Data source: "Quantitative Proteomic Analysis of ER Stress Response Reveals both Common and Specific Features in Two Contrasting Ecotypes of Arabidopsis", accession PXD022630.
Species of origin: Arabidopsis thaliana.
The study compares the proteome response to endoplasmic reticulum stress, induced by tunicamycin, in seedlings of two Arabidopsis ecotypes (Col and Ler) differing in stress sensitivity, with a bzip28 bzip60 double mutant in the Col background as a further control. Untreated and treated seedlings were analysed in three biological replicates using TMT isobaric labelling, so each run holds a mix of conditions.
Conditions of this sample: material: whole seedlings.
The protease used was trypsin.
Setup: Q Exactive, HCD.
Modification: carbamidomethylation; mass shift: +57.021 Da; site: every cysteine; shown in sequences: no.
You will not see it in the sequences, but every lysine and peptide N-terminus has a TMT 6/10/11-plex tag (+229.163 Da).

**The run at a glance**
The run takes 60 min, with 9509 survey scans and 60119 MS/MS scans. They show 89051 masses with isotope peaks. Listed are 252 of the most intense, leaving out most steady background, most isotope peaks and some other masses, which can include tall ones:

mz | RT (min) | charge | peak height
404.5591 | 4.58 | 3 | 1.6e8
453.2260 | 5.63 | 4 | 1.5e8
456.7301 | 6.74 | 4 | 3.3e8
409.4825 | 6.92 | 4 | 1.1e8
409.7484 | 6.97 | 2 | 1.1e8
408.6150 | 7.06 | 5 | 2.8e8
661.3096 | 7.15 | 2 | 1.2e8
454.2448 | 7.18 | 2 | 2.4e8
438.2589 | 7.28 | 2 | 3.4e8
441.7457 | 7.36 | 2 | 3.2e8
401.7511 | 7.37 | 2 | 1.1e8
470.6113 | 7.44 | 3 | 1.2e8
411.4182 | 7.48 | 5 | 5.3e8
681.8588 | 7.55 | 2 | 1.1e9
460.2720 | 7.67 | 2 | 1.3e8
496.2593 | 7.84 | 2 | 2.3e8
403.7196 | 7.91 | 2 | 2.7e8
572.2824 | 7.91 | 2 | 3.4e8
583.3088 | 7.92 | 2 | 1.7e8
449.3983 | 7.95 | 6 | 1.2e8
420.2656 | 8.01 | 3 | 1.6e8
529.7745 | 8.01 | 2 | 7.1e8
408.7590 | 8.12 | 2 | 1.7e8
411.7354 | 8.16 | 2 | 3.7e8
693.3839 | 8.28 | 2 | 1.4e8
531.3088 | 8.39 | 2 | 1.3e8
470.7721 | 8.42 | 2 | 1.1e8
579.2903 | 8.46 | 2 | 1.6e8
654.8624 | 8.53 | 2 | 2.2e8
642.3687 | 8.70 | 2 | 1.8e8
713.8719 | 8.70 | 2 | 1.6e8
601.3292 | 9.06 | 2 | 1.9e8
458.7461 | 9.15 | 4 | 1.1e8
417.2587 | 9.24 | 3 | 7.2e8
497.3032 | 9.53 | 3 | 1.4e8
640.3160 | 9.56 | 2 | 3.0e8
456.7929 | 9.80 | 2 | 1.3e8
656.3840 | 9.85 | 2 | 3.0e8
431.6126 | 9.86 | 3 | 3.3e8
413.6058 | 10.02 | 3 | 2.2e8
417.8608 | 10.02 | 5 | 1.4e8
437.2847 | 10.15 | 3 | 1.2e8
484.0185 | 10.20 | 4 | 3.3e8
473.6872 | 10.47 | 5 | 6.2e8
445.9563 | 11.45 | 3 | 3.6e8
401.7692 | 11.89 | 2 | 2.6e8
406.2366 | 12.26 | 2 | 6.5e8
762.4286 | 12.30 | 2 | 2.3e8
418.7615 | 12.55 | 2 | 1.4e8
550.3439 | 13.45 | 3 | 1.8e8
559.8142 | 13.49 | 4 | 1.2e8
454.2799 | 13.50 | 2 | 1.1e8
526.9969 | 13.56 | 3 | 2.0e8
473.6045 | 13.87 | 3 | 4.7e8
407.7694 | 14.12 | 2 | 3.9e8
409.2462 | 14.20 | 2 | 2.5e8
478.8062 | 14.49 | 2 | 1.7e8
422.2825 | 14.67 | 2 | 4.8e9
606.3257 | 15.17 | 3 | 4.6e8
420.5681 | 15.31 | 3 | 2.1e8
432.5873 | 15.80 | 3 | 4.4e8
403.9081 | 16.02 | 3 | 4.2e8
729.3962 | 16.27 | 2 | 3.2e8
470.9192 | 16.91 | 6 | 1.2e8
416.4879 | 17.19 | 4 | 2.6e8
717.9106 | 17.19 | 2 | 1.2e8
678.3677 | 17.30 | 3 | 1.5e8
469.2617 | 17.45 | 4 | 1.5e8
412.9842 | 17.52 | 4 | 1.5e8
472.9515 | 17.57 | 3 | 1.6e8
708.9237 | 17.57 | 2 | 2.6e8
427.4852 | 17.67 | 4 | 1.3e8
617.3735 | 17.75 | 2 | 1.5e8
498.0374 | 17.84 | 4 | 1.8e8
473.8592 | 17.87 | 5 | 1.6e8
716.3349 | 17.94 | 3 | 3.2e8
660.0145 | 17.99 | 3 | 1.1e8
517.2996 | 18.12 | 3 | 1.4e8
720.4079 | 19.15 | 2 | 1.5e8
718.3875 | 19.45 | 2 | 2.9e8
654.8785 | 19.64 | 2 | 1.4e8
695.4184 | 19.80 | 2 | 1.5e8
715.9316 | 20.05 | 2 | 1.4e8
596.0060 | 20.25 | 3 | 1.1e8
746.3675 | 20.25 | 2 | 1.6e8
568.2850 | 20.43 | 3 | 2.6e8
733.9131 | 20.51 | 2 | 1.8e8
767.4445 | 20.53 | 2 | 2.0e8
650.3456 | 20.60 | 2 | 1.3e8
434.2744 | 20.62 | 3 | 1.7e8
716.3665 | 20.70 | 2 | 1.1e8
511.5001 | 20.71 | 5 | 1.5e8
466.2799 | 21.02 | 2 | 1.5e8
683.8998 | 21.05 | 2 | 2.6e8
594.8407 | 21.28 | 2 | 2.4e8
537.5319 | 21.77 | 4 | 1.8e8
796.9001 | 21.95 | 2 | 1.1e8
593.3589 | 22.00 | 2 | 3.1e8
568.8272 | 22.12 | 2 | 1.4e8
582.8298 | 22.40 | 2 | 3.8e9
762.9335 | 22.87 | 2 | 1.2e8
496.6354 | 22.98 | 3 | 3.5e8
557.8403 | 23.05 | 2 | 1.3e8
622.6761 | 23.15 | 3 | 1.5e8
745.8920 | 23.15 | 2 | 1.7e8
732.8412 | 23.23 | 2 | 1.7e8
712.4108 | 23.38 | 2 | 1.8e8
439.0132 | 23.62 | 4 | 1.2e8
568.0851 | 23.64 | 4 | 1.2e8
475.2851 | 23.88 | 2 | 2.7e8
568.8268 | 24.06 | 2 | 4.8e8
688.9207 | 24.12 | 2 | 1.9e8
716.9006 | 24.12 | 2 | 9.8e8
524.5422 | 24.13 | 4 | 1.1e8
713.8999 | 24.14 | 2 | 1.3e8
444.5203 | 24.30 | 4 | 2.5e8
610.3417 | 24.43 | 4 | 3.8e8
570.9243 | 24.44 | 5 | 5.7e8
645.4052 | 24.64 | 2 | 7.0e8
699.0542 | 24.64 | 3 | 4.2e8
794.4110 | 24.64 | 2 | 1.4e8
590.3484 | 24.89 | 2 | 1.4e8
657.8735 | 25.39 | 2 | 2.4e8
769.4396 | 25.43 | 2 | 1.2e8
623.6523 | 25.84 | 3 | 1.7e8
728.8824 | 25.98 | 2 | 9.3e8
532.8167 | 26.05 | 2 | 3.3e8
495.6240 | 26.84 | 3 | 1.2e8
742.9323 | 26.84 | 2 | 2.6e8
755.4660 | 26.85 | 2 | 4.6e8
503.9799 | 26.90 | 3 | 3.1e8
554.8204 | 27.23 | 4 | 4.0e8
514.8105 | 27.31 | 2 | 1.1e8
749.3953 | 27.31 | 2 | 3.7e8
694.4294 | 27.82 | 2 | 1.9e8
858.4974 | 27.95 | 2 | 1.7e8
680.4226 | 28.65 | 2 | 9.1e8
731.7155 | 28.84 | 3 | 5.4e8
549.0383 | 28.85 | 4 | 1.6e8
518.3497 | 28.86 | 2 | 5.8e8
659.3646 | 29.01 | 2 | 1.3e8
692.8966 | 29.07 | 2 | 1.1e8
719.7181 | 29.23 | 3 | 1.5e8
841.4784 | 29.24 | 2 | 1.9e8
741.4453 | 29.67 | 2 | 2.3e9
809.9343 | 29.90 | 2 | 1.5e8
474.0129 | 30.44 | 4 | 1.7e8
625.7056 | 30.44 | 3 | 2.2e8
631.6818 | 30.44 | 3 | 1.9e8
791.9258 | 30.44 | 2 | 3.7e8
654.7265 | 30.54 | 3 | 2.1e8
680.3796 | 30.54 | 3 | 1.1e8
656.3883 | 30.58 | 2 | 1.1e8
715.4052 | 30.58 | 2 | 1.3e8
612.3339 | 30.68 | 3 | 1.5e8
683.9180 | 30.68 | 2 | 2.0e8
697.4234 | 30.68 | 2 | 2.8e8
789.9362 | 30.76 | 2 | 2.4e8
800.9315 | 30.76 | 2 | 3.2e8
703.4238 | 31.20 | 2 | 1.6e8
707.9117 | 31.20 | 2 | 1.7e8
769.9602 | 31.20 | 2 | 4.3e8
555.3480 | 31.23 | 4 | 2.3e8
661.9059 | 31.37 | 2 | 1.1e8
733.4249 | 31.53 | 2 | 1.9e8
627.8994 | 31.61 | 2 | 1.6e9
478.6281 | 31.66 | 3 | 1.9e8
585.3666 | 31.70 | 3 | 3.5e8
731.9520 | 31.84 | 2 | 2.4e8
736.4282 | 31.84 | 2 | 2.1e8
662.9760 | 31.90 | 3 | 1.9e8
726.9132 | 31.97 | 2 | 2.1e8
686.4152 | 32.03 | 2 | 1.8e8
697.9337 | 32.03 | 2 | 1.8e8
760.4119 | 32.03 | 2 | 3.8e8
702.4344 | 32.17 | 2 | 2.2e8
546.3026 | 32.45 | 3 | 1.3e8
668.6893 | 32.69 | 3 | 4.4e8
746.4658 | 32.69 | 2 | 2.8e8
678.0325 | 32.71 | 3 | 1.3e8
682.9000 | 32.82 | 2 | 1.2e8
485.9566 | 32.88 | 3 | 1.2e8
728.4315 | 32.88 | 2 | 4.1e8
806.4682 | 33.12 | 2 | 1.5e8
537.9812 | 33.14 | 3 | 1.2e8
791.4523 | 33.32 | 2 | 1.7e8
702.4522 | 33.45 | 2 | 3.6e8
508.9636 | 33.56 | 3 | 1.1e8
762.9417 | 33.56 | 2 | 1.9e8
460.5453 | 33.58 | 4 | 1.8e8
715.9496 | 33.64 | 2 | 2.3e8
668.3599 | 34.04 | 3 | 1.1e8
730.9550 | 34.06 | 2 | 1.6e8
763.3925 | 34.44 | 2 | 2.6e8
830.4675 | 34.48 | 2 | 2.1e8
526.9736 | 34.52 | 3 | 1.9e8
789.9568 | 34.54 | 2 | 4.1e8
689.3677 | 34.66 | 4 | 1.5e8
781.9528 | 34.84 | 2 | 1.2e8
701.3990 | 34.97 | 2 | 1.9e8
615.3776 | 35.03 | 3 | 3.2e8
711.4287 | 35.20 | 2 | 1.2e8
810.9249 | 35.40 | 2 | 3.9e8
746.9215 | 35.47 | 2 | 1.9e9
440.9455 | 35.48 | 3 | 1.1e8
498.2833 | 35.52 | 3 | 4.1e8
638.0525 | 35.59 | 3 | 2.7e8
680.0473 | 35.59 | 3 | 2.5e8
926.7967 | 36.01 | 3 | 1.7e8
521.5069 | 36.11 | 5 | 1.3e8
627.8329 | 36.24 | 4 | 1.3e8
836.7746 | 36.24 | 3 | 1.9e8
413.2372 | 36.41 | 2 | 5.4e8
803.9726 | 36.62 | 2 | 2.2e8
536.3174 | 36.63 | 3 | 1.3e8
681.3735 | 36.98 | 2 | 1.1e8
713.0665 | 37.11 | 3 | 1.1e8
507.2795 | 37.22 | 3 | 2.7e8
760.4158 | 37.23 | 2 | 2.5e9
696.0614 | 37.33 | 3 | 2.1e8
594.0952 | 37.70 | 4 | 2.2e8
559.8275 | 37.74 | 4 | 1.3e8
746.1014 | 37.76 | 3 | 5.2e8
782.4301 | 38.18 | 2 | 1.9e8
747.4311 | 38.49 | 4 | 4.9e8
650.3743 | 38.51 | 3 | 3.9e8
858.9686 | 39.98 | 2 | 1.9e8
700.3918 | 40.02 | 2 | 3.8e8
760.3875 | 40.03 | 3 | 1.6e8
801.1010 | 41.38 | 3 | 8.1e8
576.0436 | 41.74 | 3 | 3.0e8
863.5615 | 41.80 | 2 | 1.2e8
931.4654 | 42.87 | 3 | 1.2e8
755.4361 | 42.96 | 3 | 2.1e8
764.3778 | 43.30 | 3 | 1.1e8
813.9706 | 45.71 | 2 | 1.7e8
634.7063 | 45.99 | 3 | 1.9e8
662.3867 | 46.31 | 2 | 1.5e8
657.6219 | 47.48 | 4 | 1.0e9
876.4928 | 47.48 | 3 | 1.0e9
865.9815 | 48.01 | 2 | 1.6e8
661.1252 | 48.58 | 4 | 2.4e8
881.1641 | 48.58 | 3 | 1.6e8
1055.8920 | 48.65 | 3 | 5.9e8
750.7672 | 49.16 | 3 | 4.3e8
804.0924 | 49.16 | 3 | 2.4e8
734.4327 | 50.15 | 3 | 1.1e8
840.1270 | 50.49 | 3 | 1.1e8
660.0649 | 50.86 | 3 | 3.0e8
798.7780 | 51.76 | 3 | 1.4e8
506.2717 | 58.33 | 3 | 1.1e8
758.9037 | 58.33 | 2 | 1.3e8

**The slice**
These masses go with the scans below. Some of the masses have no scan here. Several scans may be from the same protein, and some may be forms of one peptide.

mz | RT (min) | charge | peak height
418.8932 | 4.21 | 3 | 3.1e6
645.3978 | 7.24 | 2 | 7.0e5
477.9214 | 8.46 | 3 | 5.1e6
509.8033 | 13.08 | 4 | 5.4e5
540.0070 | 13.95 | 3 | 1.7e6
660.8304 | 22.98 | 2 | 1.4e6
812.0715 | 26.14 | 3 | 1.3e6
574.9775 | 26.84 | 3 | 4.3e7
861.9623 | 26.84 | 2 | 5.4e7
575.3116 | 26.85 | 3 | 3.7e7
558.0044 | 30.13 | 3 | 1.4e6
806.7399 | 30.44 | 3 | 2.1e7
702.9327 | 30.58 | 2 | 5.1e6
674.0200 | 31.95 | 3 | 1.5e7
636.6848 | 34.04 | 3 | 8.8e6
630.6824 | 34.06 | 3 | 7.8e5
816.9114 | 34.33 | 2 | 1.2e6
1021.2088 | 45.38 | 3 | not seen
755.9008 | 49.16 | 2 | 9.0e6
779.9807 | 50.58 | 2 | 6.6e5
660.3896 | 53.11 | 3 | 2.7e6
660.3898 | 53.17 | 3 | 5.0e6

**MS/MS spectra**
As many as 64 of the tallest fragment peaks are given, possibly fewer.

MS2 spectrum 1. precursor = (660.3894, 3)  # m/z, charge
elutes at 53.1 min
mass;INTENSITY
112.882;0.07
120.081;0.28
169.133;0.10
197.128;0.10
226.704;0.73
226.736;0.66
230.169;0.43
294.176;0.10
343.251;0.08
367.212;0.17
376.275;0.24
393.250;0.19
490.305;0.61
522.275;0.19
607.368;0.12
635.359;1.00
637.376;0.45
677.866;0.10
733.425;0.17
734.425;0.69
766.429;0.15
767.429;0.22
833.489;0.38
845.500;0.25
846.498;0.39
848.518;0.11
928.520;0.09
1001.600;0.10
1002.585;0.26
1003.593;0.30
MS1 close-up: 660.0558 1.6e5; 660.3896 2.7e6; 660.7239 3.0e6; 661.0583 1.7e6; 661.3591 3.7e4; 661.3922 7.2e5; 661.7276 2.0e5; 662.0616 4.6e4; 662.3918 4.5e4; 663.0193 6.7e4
Interpreted peaks: F immonium = 120.081 | cleaved tag = 230.169 | y1 = 376.275 | b2 = 522.275 | a3 = 607.368 | b3 = 635.359 | y3 = 637.376 | y4 = 766.429 | b5 = 845.500 | b7 = 1001.600
Peptide candidates:
1. EYLPIVGLVEFNK 0.99

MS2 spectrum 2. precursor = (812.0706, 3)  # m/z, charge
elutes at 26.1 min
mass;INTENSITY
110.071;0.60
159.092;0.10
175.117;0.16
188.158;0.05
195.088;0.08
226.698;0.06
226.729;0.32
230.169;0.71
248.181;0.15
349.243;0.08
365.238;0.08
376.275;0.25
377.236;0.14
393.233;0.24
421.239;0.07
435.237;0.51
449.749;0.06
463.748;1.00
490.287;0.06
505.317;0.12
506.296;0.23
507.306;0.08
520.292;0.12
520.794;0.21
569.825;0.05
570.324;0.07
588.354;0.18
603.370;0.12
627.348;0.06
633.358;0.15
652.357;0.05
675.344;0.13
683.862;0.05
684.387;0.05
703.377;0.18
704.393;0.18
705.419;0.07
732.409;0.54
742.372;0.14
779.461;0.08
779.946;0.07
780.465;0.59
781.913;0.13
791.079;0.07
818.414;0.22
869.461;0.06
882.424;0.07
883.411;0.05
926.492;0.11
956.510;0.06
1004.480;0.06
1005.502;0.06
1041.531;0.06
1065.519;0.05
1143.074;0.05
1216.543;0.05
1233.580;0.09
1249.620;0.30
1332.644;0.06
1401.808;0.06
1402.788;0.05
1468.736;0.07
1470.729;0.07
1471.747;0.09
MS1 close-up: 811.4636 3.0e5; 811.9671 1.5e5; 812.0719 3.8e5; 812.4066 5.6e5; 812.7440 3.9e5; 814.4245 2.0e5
Interpreted peaks: H immonium = 110.071 | W immonium = 159.092 | int HG = 195.088 | cleaved tag = 230.169 | a1 = 365.238 | y1 = 376.275 | b1 = 393.233 | b5²⁺ = 435.237 | b6²⁺ = 463.748 | b2 = 490.287 | y2 = 505.317 | b7²⁺ = 520.292 | b8²⁺ = 569.825 | y3-CH4SO = 588.354 | b3 = 603.370 | y3 = 652.357 | b10-NH3²⁺ = 675.344 | b10²⁺ = 683.862 | y4-CH4SO = 703.377 | b4 = 732.409 | y5-CH4SO = 818.414 | b5 = 869.461 | b13-NH3²⁺ = 883.411 | b6 = 926.492 | y6-CH4SO = 1004.480
Peptide candidates:
1. YPIEHGIVNNWDDM(ox)EK 0.99

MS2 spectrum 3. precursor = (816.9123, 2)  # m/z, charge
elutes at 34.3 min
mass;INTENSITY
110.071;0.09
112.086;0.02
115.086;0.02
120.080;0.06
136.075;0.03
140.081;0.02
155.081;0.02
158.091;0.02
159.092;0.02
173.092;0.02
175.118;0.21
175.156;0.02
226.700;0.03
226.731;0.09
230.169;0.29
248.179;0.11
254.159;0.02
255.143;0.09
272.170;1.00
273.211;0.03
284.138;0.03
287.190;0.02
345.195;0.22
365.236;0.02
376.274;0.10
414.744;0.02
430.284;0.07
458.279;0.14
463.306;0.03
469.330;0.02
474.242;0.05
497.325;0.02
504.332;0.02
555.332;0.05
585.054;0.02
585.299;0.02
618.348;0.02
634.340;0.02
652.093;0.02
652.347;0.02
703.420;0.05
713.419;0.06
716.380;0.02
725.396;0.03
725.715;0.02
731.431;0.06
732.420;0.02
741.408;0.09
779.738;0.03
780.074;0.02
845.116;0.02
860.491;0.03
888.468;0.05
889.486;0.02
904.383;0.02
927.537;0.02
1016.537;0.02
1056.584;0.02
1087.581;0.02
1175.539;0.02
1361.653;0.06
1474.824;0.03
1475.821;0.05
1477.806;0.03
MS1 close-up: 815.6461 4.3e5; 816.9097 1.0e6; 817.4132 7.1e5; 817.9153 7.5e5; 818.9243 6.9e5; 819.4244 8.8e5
Interpreted peaks: R-NH3 immonium = 112.086 | F immonium = 120.080 | y1-NH3 = 158.091 | W immonium = 159.092 | y1 = 175.118 | cleaved tag = 230.169 | y2-H2O = 254.159 | y2-NH3 = 255.143 | y2 = 272.170 | int PW = 284.138 | b1 = 345.195 | a2 = 430.284 | b2 = 458.279 | b3 = 555.332 | a4 = 713.419 | b4 = 741.408 | a5 = 860.491 | b5 = 888.468 | b5 M+1 = 889.486 | b6 = 1016.537 | y9 = 1175.539 | b9 = 1361.653
Peptide candidates:
1. DLPWFQTEDPR 0.99

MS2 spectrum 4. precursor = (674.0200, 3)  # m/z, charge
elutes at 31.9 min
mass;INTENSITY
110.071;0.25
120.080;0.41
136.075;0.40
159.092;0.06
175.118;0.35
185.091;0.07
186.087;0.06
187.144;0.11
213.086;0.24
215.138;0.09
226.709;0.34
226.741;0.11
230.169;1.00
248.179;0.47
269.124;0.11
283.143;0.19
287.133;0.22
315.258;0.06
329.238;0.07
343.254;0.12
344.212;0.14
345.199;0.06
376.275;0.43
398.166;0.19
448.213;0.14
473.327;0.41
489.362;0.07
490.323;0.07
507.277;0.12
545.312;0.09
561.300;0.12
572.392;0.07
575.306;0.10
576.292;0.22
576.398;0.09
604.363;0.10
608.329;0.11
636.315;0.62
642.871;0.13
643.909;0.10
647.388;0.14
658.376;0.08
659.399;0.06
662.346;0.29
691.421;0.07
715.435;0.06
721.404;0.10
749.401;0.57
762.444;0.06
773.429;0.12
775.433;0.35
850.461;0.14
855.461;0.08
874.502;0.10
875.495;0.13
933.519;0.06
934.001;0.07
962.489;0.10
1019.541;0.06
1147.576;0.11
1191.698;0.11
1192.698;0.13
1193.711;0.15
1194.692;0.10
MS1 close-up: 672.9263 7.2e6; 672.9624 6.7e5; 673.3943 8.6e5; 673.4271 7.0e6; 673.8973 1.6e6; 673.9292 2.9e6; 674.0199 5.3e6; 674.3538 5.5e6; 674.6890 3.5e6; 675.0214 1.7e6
Interpreted peaks: Y immonium = 136.075 | y1 = 175.118 | cleaved tag = 230.169 | y2-NH3 = 287.133 | b1 = 344.212 | int PDGQ = 398.166 | y4 = 448.213 | b2 = 507.277 | y5 = 561.300 | a3 = 608.329 | b3 = 636.315 | y6 = 662.346 | a4 = 721.404 | b4 = 749.401 | y7 = 775.433 | y8 = 874.502
Peptide candidates:
1. NYELPDGQVITIGSER 0.99

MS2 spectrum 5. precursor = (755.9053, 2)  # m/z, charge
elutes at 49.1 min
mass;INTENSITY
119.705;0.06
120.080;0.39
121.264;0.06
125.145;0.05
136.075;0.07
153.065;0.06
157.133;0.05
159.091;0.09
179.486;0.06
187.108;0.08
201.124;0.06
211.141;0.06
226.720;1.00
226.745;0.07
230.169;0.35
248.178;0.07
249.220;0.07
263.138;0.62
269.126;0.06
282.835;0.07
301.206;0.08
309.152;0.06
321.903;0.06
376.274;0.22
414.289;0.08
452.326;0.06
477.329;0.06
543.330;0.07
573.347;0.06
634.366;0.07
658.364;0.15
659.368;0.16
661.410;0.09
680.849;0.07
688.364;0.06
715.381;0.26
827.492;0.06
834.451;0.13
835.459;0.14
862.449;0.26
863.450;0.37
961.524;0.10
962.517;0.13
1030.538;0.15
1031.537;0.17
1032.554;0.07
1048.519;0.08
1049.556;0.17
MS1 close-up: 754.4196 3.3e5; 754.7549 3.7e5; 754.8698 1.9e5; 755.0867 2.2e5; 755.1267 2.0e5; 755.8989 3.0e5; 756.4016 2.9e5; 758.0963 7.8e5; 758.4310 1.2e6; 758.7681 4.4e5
Interpreted peaks: F immonium = 120.080 | cleaved tag = 230.169 | y2 = 263.138 | b1 = 301.206 | b2 = 414.289 | b3 = 543.330 | b4 = 658.364 | b5 = 715.381 | a6 = 834.451 | a6 M+1 = 835.459 | b6 = 862.449 | b7 = 961.524 | b8-H2O = 1030.538 | b8-H2O M+1 = 1031.537 | b8-H2O M+2 = 1032.554
Peptide candidates:
1. ALEDGFVSVTPF 0.90

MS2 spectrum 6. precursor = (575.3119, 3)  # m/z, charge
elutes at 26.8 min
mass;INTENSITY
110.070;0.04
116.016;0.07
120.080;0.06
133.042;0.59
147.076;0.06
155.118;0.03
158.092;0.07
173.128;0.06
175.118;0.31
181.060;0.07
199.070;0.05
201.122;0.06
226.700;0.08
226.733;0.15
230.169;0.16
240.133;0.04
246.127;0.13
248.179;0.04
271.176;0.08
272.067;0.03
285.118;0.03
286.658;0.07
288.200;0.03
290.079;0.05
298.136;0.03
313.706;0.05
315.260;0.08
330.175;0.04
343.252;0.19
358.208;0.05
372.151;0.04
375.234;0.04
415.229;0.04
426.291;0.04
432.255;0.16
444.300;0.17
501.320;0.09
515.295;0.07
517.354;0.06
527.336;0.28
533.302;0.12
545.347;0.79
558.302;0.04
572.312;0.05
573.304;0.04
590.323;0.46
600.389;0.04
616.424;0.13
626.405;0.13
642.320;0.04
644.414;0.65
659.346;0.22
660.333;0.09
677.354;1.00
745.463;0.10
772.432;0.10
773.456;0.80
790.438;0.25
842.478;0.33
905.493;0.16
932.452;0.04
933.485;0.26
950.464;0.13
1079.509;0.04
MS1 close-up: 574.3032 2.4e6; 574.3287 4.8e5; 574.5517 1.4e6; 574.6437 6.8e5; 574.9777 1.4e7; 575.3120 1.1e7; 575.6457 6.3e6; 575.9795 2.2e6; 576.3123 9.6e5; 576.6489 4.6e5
Interpreted peaks: C(cam) immonium = 133.042 | y1-NH3 = 158.092 | int TV-CO = 173.128 | y1 = 175.118 | int TV = 201.122 | cleaved tag = 230.169 | y2-NH3 = 271.176 | int EC-H2O = 272.067 | y6-H2O²⁺ = 286.658 | y2 = 288.200 | int EC = 290.079 | a1 = 315.260 | y7-H2O²⁺ = 330.175 | b1 = 343.252 | y3-NH3 = 358.208 | y3 = 375.234 | y4-NH3 = 415.229 | b2-H2O = 426.291 | y4 = 432.255 | b2 = 444.300 | y5-H2O = 515.295 | a3 = 517.354 | b3-H2O = 527.336 | y5 = 533.302 | b3 = 545.347 | y6-H2O = 572.312 | y6 = 590.323 | a4 = 616.424 | b4-H2O = 626.405 | b4 = 644.414 | y7-H2O = 659.346 | y7-NH3 = 660.333 | y7 = 677.354 | a5 = 745.463 | y8-H2O = 772.432 | b5 = 773.456 | y8 = 790.438 | a6 = 905.493 | y9-H2O = 932.452 | b6 = 933.485 | y9 = 950.464 | y10 = 1079.509
Peptide candidates:
1. ITTVECLSGTGSLR picked at isotope +1 0.99

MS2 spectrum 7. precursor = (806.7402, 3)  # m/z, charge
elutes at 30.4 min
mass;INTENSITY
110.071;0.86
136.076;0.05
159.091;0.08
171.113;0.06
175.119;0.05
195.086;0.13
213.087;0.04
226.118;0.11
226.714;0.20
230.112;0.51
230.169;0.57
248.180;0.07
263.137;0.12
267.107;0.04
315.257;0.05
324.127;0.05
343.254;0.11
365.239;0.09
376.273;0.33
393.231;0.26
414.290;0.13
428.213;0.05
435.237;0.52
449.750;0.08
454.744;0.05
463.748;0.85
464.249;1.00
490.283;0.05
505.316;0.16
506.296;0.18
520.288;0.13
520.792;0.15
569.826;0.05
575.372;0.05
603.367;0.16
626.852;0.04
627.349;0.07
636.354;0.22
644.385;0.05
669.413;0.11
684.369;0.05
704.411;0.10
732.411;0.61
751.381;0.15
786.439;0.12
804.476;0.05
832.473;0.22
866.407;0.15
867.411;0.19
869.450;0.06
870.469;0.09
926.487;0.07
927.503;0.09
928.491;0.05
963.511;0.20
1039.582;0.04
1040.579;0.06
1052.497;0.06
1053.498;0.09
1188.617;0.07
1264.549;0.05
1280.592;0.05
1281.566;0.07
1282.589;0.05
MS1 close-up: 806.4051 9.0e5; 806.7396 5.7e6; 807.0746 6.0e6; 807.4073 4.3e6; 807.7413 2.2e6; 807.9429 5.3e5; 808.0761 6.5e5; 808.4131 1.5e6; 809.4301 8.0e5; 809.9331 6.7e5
Relative to scan 2, the neutral mass is about 15.99 Da lighter. Recurring here: that scan's b4, b5²⁺, b6, b6²⁺, b7²⁺, b8²⁺, y1 and y2. Moved by the same mass: that scan's y3 to 636.354.
Interpreted peaks: H immonium = 110.071 | Y immonium = 136.076 | W immonium = 159.091 | int GI = 171.113 | int HG = 195.086 | cleaved tag = 230.169 | int EH = 267.107 | int EHG = 324.127 | a1 = 365.239 | y1 = 376.273 | b1 = 393.231 | b5²⁺ = 435.237 | b6-H2O²⁺ = 454.744 | b6²⁺ = 463.748 | b6²⁺ M+1 = 464.249 | b2 = 490.283 | y2 = 505.316 | b7²⁺ = 520.288 | b7²⁺ M+1 = 520.792 | b8²⁺ = 569.826 | a3 = 575.372 | b3 = 603.367 | y3 = 636.354 | a4 = 704.411 | b4 = 732.411 | y4 = 751.381 | y5 = 866.407 | b6 = 926.487
Peptide candidates:
1. YPIEHGIVNNWDDMEK 0.99

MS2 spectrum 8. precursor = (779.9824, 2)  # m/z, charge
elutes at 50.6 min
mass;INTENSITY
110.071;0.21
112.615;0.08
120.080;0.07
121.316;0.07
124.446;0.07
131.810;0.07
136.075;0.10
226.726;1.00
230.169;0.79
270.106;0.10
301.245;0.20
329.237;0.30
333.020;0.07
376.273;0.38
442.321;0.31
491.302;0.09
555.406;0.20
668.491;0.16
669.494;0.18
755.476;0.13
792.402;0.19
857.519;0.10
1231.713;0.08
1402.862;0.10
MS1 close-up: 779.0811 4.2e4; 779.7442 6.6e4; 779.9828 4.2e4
Interpreted peaks: cleaved tag = 230.169 | a1 = 301.245 | b1 = 329.237 | y1 = 376.273 | b2 = 442.321 | y2 = 491.302 | b3 = 555.406 | b4 = 668.491 | y4 = 792.402
Peptide candidates:
1. VLLLVWDDK 0.99

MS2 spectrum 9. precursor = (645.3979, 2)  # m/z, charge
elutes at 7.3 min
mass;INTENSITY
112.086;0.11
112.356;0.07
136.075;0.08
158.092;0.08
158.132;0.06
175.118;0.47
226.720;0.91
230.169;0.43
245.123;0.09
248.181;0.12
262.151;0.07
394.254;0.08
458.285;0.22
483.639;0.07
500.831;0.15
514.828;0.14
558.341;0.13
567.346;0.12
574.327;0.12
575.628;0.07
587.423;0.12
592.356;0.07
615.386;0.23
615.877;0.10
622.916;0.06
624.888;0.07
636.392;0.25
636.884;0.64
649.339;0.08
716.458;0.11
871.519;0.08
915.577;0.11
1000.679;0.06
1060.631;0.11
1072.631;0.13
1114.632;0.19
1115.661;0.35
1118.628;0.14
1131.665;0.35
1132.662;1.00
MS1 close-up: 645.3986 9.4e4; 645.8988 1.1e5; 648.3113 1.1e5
Interpreted peaks: R-NH3 immonium = 112.086 | y1-NH3 = 158.092 | y1 = 175.118 | cleaved tag = 230.169 | y2-NH3 = 245.123 | y2 = 262.151 | b5²⁺ = 458.285 | b6²⁺ = 514.828 | b7²⁺ = 558.341 | y6 = 574.327 | b1 = 587.423 | precursor-H2O²⁺ = 636.392 | precursor-NH3²⁺ = 636.884 | b2 = 716.458 | b5 = 915.577 | b7 = 1115.661
Peptide candidates:
1. KEAAGISR 0.85

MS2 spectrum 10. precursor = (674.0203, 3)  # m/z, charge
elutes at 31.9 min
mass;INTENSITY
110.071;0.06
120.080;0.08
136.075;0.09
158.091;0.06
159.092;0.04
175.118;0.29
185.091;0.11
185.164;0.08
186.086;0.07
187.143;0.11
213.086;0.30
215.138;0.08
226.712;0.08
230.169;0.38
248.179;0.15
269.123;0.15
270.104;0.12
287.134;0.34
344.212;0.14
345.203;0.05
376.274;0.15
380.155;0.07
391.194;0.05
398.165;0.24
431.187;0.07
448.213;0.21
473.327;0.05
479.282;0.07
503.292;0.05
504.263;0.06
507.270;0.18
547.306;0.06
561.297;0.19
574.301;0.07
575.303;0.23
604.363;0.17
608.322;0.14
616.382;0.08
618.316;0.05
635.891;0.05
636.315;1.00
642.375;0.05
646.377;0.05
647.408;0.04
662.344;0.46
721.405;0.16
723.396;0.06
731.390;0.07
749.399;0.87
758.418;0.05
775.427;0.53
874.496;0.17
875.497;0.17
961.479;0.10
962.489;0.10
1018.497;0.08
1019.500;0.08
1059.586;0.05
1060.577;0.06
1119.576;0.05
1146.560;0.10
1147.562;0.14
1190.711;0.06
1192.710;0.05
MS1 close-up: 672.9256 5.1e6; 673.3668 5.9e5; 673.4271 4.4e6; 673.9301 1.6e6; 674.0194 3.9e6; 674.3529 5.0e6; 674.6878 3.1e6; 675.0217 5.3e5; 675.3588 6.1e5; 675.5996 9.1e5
The same precursor as scan 4 and at about the same time. Recurring here: scan 4's b3, b4, y1, y4, y5, y6, y7 and y8.
Interpreted peaks: Y immonium = 136.075 | y1-NH3 = 158.091 | y1 = 175.118 | int PD-CO = 185.091 | int GQ = 186.086 | int IT-CO = 187.143 | int PD = 213.086 | int IT = 215.138 | cleaved tag = 230.169 | int PDG = 270.104 | y2-NH3 = 287.134 | b1 = 344.212 | y3 = 391.194 | int PDGQ = 398.165 | y4-NH3 = 431.187 | y4 = 448.213 | a2 = 479.282 | b2 = 507.270 | y5 = 561.297 | a3 = 608.322 | b3 = 636.315 | y6 = 662.344 | a4 = 721.405 | b4-H2O = 731.390 | b4 = 749.399 | y7 = 775.427 | y8 = 874.496 | y8 M+1 = 875.497 | b6 = 961.479 | b6 M+1 = 962.489 | b7 = 1018.497 | b7 M+1 = 1019.500 | b8 = 1146.560
Peptide candidates:
1. NYELPDGQVITIGSER 0.99

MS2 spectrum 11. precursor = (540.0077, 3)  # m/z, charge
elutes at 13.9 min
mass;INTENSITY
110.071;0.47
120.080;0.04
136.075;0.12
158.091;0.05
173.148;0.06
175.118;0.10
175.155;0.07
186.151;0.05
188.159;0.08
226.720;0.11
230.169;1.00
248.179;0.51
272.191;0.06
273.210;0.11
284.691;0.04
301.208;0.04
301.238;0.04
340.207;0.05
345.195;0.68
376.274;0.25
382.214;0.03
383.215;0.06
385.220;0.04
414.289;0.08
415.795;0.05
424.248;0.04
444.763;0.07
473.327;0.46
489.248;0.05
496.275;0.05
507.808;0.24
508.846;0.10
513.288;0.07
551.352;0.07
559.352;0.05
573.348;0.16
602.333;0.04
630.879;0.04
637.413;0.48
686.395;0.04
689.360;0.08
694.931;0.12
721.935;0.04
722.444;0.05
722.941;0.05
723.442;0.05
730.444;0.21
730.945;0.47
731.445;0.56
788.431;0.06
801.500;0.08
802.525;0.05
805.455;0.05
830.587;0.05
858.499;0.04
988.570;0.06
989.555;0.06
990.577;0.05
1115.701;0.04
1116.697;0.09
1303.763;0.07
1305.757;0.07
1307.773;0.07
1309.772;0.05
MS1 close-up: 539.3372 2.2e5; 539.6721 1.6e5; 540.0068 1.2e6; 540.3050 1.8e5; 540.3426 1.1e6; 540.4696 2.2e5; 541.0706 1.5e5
Interpreted peaks: cleaved tag = 230.169 | y1 = 376.274 | y3²⁺ = 415.795 | y6²⁺ = 551.352 | b5 = 689.360 | b6 = 788.431 | y3 = 830.587
Peptide candidates:
1. ISSGDVPKK 0.70
2. ISSGDVKPK 0.15

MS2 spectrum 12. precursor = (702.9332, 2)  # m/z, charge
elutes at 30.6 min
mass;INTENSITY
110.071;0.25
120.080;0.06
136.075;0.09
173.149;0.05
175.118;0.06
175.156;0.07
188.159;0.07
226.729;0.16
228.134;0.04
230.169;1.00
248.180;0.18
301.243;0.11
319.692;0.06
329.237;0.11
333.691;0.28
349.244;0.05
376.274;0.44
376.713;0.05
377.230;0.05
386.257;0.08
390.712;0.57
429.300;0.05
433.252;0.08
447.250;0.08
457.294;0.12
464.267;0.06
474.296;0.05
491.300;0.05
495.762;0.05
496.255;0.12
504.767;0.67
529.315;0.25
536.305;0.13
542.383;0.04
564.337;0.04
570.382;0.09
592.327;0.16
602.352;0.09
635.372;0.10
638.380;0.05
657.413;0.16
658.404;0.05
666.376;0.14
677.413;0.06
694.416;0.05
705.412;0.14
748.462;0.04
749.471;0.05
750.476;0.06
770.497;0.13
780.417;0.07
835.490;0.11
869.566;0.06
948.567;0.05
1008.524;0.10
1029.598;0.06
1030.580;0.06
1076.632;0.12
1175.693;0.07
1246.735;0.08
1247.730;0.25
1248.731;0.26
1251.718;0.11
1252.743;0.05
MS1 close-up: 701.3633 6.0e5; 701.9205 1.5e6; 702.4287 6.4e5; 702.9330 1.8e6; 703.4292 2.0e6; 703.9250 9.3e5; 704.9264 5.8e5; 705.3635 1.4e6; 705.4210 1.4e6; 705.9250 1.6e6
Interpreted peaks: cleaved tag = 230.169 | a1 = 301.243 | b1 = 329.237 | y1 = 376.274 | b2 = 386.257 | a3 = 429.300 | b3 = 457.294 | y2 = 536.305 | a4 = 542.383 | b4 = 570.382 | y3 = 635.372 | b5 = 657.413 | precursor-NH3²⁺ = 694.416 | y4 = 748.462 | b6 = 770.497 | y5 = 835.490 | b7 = 869.566 | y6 = 948.567 | b8 = 1029.598 | y8 = 1076.632
Peptide candidates:
1. VGALSIVCK 0.99

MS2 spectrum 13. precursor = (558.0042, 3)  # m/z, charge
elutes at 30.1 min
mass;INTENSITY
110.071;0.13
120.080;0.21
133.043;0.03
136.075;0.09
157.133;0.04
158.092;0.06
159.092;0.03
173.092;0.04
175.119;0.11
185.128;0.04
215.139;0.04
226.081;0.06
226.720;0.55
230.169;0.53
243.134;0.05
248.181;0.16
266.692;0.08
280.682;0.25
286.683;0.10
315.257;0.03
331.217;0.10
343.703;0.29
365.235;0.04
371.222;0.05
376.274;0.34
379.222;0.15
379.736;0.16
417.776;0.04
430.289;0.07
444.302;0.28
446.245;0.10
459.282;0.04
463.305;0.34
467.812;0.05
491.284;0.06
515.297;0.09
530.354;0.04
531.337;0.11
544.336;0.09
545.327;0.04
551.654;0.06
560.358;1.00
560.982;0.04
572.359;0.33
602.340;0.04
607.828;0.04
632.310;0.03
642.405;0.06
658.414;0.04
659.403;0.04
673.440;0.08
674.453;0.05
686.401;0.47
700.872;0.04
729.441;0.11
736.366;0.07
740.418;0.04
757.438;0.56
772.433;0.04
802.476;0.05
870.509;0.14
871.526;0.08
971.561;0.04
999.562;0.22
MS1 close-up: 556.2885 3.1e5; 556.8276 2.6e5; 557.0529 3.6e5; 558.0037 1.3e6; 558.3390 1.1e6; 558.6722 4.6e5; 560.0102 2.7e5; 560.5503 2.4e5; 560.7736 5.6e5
Interpreted peaks: int AL-CO = 157.133 | int AL = 185.128 | int LE-CO = 215.139 | cleaved tag = 230.169 | int LE = 243.134 | y3²⁺ = 280.682 | b1 = 331.217 | y1 = 376.274 | b2 = 444.302 | y2 = 463.305 | y3 = 560.358 | b3 = 572.359 | a4 = 658.414 | y4 = 673.440 | y4 M+1 = 674.453 | b4 = 686.401 | a5 = 729.441 | b5 = 757.438 | y5 = 802.476 | a7 = 971.561 | b7 = 999.562
Peptide candidates:
1. TIQNALELPSK 0.99

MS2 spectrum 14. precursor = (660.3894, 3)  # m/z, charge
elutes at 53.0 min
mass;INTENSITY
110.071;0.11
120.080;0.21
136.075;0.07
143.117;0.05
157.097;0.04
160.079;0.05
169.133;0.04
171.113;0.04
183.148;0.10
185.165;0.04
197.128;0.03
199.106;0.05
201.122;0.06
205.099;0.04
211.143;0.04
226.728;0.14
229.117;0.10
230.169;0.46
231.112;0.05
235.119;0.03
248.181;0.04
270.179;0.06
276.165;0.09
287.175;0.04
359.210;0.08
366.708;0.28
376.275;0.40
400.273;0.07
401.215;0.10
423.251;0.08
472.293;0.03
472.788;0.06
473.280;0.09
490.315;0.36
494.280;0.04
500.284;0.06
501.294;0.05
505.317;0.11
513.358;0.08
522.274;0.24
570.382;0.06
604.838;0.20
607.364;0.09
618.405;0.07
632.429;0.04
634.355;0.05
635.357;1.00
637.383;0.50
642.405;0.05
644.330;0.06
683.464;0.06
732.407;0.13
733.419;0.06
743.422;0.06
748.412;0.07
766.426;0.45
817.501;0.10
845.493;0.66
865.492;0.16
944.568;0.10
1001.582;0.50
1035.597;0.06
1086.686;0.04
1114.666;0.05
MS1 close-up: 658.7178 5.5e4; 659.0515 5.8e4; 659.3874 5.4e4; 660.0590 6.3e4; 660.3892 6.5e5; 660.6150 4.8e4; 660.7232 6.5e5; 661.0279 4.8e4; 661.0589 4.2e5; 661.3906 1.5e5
Same precursor as scan 1 and at about the same time. Recurring here: scan 1's b2, b3, b5, b7, y1, y3 and y4.
Interpreted peaks: F immonium = 120.080 | Y immonium = 136.075 | int GL-CO = 143.117 | int VG = 157.097 | int GL = 171.113 | int LP-CO = 183.148 | int VE-CO = 201.122 | int LP = 211.143 | int VE = 229.117 | cleaved tag = 230.169 | int IVG = 270.179 | b1 = 359.210 | y1 = 376.275 | y2 = 490.315 | a2 = 494.280 | b2 = 522.274 | a3 = 607.364 | b3 = 635.357 | y3 = 637.383 | b4 = 732.407 | b4 M+1 = 733.419 | y4-H2O = 748.412 | y4 = 766.426 | a5 = 817.501 | b5 = 845.493 | y5 = 865.492 | b6 = 944.568 | b7 = 1001.582 | y7 = 1035.597 | b8 = 1114.666
Peptide candidates:
1. EYLPIVGLVEFNK 0.99

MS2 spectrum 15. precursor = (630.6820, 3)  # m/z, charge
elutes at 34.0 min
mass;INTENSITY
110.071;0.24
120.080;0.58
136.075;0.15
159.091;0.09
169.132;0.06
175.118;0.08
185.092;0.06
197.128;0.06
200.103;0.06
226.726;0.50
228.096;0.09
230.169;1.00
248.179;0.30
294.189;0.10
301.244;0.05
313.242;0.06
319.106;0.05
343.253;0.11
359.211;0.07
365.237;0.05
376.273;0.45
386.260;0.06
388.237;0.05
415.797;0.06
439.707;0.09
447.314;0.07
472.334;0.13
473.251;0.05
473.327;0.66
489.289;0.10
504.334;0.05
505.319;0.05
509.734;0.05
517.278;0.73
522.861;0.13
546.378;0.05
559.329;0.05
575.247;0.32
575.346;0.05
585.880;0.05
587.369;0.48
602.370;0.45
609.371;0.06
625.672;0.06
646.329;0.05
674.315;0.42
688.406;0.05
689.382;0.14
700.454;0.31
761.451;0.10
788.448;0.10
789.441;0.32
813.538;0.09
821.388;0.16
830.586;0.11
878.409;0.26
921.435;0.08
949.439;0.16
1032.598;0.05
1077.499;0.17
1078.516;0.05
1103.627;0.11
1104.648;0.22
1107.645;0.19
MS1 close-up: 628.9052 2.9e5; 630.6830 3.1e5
Interpreted peaks: F immonium = 120.080 | cleaved tag = 230.169 | y4²⁺ = 294.189 | y1 = 376.273 | y2 = 447.314 | b3 = 575.247 | y4 = 587.369 | a4 = 646.329 | b4 = 674.315 | y5 = 700.454 | y6 = 813.538 | b5 = 821.388 | b6 = 878.409 | b7 = 949.439 | b8 = 1077.499 | b8 M+1 = 1078.516
Peptide candidates:
1. DDDVFGAQIIGT(-h2o)AK 0.85

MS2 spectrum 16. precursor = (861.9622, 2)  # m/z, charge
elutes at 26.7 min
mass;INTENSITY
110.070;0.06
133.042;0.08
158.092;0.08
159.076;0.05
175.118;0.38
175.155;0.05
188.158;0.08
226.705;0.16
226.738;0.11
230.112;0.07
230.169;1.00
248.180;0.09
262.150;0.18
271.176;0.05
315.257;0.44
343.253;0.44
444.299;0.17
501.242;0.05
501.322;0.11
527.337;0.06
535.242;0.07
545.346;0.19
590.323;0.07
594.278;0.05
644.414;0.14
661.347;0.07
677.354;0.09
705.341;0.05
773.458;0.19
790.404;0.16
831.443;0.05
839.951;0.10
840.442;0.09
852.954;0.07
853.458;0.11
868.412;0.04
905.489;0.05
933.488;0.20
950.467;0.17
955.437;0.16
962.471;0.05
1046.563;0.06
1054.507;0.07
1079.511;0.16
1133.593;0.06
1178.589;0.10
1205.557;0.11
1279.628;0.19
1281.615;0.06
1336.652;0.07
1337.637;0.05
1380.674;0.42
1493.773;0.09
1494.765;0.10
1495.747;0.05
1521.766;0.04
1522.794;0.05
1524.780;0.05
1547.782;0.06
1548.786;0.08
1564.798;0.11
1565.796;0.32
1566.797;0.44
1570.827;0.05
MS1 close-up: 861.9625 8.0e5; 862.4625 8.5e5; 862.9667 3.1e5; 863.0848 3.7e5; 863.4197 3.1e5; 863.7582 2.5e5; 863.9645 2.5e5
Interpreted peaks: C(cam) immonium = 133.042 | y1-NH3 = 158.092 | int GT = 159.076 | y1 = 175.118 | cleaved tag = 230.169 | y2-NH3 = 271.176 | a1 = 315.257 | b1 = 343.253 | b2 = 444.299 | b3-H2O = 527.337 | b3 = 545.346 | y6 = 590.323 | b4 = 644.414 | y7 = 677.354 | b5 = 773.458 | precursor-H2O²⁺ = 852.954 | precursor-NH3²⁺ = 853.458 | a6 = 905.489 | b6 = 933.488 | y9 = 950.467 | b7 = 1046.563 | y10 = 1079.511 | b8 = 1133.593 | y11 = 1178.589 | y12 = 1279.628 | y13 = 1380.674
Peptide candidates:
1. ITTVECLSGTGSLR 0.99

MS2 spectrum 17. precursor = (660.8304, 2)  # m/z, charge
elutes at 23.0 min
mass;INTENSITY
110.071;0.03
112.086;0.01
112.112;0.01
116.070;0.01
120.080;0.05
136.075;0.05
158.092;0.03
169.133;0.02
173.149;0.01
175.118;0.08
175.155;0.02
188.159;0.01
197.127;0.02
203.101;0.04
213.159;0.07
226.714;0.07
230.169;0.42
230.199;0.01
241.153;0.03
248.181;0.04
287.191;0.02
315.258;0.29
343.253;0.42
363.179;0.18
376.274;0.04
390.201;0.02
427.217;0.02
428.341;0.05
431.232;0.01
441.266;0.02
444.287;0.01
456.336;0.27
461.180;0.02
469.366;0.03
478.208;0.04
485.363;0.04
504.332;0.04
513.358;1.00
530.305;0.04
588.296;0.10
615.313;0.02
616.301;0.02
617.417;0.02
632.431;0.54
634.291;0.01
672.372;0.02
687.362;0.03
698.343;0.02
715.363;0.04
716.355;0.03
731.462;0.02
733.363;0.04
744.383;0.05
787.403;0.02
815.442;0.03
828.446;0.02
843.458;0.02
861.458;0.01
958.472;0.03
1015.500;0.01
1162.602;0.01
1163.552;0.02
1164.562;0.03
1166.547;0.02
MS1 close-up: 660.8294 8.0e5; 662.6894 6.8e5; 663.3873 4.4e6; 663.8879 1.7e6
Interpreted peaks: R-NH3 immonium = 112.086 | y1-NH3 = 158.092 | y1 = 175.118 | cleaved tag = 230.169 | b1 = 287.191 | y3 = 363.179 | y4-NH3 = 461.180 | y4 = 478.208 | b3 = 588.296 | y6 = 634.291 | b4 = 687.362 | y7 = 733.363 | b5 = 744.383 | b6 = 843.458 | b7 = 958.472 | b8 = 1015.500
Peptide candidates:
1. GWDVGVN(deam)GMR 0.90

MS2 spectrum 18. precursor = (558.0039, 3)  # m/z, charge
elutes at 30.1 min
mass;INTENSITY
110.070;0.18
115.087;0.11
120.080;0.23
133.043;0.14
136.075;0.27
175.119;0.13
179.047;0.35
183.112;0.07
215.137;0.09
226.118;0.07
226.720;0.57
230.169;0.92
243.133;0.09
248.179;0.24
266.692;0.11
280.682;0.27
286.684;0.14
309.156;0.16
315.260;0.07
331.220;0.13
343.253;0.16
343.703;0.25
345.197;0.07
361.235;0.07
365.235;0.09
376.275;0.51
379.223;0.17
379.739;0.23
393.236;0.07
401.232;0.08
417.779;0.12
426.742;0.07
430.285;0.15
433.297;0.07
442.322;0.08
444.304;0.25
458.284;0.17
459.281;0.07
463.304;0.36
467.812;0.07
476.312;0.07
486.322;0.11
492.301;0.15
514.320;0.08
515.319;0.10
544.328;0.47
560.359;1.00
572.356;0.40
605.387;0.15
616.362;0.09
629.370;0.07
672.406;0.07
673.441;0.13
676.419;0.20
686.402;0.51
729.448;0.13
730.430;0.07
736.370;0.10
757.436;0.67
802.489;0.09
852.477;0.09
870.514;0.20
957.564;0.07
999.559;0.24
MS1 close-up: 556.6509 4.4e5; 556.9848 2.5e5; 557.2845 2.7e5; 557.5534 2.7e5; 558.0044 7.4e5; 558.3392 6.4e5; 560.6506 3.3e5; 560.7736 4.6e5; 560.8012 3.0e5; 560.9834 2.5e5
The same precursor as scan 13 and at about the same time. Recurring here: that scan's b5, b7, y1, y2, y3, y3²⁺, y4 and y5.
Interpreted peaks: cleaved tag = 230.169 | y3²⁺ = 280.682 | b1 = 331.220 | y1 = 376.275 | y5-NH3²⁺ = 393.236 | b2 = 444.304 | y6²⁺ = 458.284 | y2 = 463.304 | y3 = 560.359 | b3 = 572.356 | y4 = 673.441 | b4 = 686.402 | a5 = 729.448 | b5 = 757.436 | y5 = 802.489 | b6 = 870.514 | b7 = 999.559
Peptide candidates:
1. TIQNALELPSK 0.99

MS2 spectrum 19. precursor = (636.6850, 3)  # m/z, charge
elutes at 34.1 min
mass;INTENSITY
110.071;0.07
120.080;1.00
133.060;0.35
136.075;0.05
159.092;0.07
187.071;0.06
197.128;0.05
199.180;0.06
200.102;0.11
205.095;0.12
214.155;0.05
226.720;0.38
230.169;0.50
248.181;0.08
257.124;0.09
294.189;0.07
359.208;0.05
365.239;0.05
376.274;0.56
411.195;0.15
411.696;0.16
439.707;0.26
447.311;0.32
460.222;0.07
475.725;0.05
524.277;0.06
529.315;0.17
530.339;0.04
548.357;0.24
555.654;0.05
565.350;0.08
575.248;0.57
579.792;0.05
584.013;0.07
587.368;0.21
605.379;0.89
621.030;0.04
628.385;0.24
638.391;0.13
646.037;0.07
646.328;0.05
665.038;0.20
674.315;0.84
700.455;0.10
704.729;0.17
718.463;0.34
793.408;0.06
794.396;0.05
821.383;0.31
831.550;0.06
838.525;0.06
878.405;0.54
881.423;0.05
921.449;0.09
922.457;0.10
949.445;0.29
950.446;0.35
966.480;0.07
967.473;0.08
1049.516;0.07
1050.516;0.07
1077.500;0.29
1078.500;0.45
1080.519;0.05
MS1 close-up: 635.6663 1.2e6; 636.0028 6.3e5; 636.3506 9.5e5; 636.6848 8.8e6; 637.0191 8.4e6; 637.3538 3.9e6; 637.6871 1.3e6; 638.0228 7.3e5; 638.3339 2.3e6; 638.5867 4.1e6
Compared with scan 15, the neutral mass is about 18.01 Da heavier. Shared peaks include scan 15's b3, b4, b5, b6, b7, b8, y1 and y2. Moved by the same mass: scan 15's y4 to 605.379, y5 to 718.463, y6 to 831.550.
Interpreted peaks: F immonium = 120.080 | int AQ = 200.102 | int FG = 205.095 | cleaved tag = 230.169 | int GAQ = 257.124 | y4-H2O²⁺ = 294.189 | y1 = 376.274 | y2 = 447.311 | b2 = 460.222 | y3 = 548.357 | b3 = 575.248 | y4-H2O = 587.368 | y4 = 605.379 | a4 = 646.328 | b4 = 674.315 | y5-H2O = 700.455 | y5 = 718.463 | b5 = 821.383 | y6 = 831.550 | b6 = 878.405 | a7 = 921.449 | a7 M+1 = 922.457 | b7 = 949.445 | b7 M+1 = 950.446 | a8 = 1049.516 | a8 M+1 = 1050.516 | b8 = 1077.500
Peptide candidates:
1. DDDVFGAQIIGTAK 0.99

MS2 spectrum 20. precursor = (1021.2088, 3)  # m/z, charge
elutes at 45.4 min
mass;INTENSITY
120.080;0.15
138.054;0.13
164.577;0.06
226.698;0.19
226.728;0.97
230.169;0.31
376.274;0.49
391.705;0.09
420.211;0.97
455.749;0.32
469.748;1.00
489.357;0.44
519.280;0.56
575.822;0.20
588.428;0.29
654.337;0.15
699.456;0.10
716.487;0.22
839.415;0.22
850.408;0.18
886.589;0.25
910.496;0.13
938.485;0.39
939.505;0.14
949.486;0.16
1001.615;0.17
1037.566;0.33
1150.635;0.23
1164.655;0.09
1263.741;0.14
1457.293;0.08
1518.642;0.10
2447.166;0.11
Interpreted peaks: F immonium = 120.080 | cleaved tag = 230.169 | y1 = 376.274 | b6²⁺ = 391.705 | b7²⁺ = 420.211 | b8²⁺ = 469.748 | y2 = 489.357 | b9²⁺ = 519.280 | b10²⁺ = 575.822 | y3 = 588.428 | b4 = 654.337 | y4-NH3 = 699.456 | y4 = 716.487 | b7 = 839.415 | y6 = 886.589 | a8 = 910.496 | b8 = 938.485 | b16²⁺ = 949.486 | y7 = 1001.615 | b9 = 1037.566 | b10 = 1150.635 | b11 = 1263.741
Peptide candidates:
1. AHTDAGGVVLLFQDDEYDGLQVLK 0.99

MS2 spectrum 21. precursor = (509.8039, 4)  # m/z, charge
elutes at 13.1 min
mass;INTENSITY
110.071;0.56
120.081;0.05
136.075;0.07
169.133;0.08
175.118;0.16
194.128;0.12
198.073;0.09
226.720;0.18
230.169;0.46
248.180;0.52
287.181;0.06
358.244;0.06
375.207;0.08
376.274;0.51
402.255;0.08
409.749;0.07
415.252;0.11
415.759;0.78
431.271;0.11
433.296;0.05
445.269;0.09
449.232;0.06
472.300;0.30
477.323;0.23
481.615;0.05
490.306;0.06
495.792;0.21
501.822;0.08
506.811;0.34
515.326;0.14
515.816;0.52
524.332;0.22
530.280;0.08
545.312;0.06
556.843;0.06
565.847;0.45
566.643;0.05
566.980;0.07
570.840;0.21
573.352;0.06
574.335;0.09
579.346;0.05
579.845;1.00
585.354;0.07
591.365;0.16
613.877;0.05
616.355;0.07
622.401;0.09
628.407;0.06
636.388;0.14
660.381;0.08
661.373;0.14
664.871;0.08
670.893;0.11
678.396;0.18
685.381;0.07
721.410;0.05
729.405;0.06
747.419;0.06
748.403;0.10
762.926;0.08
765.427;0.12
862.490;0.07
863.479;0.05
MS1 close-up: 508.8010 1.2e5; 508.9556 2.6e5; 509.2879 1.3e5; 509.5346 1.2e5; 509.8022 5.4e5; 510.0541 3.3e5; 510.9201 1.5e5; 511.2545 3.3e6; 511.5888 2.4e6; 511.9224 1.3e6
Interpreted peaks: cleaved tag = 230.169 | y3-H2O²⁺ = 287.181 | b2²⁺ = 358.244 | y1 = 376.274 | b3²⁺ = 415.759 | b4²⁺ = 472.300 | y2 = 477.323 | b5-H2O²⁺ = 506.811 | b5²⁺ = 515.816 | b6-H2O²⁺ = 570.840 | y3-H2O = 573.352 | y3-NH3 = 574.335 | b6²⁺ = 579.845 | y3 = 591.365 | b7²⁺ = 636.388 | y4-H2O = 660.381 | b8-H2O²⁺ = 670.893 | y4 = 678.396 | y5-H2O = 747.419 | y5-NH3 = 748.403 | y5 = 765.427
Peptide candidates:
1. KQDISQISSNTK 0.99

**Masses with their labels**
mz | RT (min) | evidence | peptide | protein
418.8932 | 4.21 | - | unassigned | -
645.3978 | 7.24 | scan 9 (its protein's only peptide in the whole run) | KEAAGISR | rpl33 (rests on one peptide)
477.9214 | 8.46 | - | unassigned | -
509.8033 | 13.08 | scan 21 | KQDISQISSNTK | FKBP53
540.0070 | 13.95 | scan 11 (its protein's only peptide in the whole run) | ISSGDVPKK (uncertain) | hypothetical protein (A0A7G2F3W9), if the peptide is right (rests on one peptide)
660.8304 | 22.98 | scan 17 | GWDVGVN(deam)GMR | FKBP53
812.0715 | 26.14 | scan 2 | YPIEHGIVNNWDDM(ox)EK | ACT1 (or a close relative)
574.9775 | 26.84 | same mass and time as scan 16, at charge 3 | ITTVECLSGTGSLR | ASP3
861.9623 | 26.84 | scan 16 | ITTVECLSGTGSLR | ASP3
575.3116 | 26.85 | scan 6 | ITTVECLSGTGSLR picked at isotope +1 | ASP3
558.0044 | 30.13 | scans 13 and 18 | TIQNALELPSK | LTP6
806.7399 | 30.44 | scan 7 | YPIEHGIVNNWDDMEK | ACT1 (or a close relative)
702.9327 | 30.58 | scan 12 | VGALSIVCK | ASP3 (or a close relative)
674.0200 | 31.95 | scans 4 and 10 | NYELPDGQVITIGSER | ACT1
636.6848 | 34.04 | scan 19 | DDDVFGAQIIGTAK | PLDDELTA
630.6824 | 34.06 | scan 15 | DDDVFGAQIIGT(-h2o)AK | PLDDELTA
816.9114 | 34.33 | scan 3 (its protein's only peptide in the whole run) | DLPWFQTEDPR | UGT76B1 (rests on one peptide)
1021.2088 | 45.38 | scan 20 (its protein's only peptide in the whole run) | AHTDAGGVVLLFQDDEYDGLQVLK | At1g77330 (rests on one peptide)
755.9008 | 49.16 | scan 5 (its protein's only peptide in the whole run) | ALEDGFVSVTPF | Survival protein SurE-like phosphatase/nucleotidase domain-containing protein (A0A178WAH4) (rests on one peptide)
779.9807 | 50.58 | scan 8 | VLLLVWDDK | PLDDELTA
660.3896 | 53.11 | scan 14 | EYLPIVGLVEFNK | ASP3
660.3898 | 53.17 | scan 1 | EYLPIVGLVEFNK | ASP3

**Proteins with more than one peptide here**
- Scans 1, 6, 12, 14 and 16: 3 peptides of Aspartate aminotransferase 3, chloroplastic (ASP3, P46644). These scans cover residues 112-124, 143-156 and 304-312 of its 449 residues. 1 of the peptides could also come from a close relative.
- Scans 2, 4, 7 and 10: 2 peptides of Actin-1 (ACT1, P0CJ46). These scans cover residues 71-86 and 241-256 of its 377 residues. 1 of the peptides could also come from a close relative.
- Scans 8, 15 and 19: 2 peptides of Phospholipase D delta (PLDDELTA, Q9C5Y0). These scans cover residues 125-138 and 296-304 of its 868 residues.
- Scans 17 and 21: 2 peptides of Peptidyl-prolyl cis-trans isomerase FKBP53 (FKBP53, Q93ZG9). These scans cover residues 296-307 and 428-437 of its 477 residues.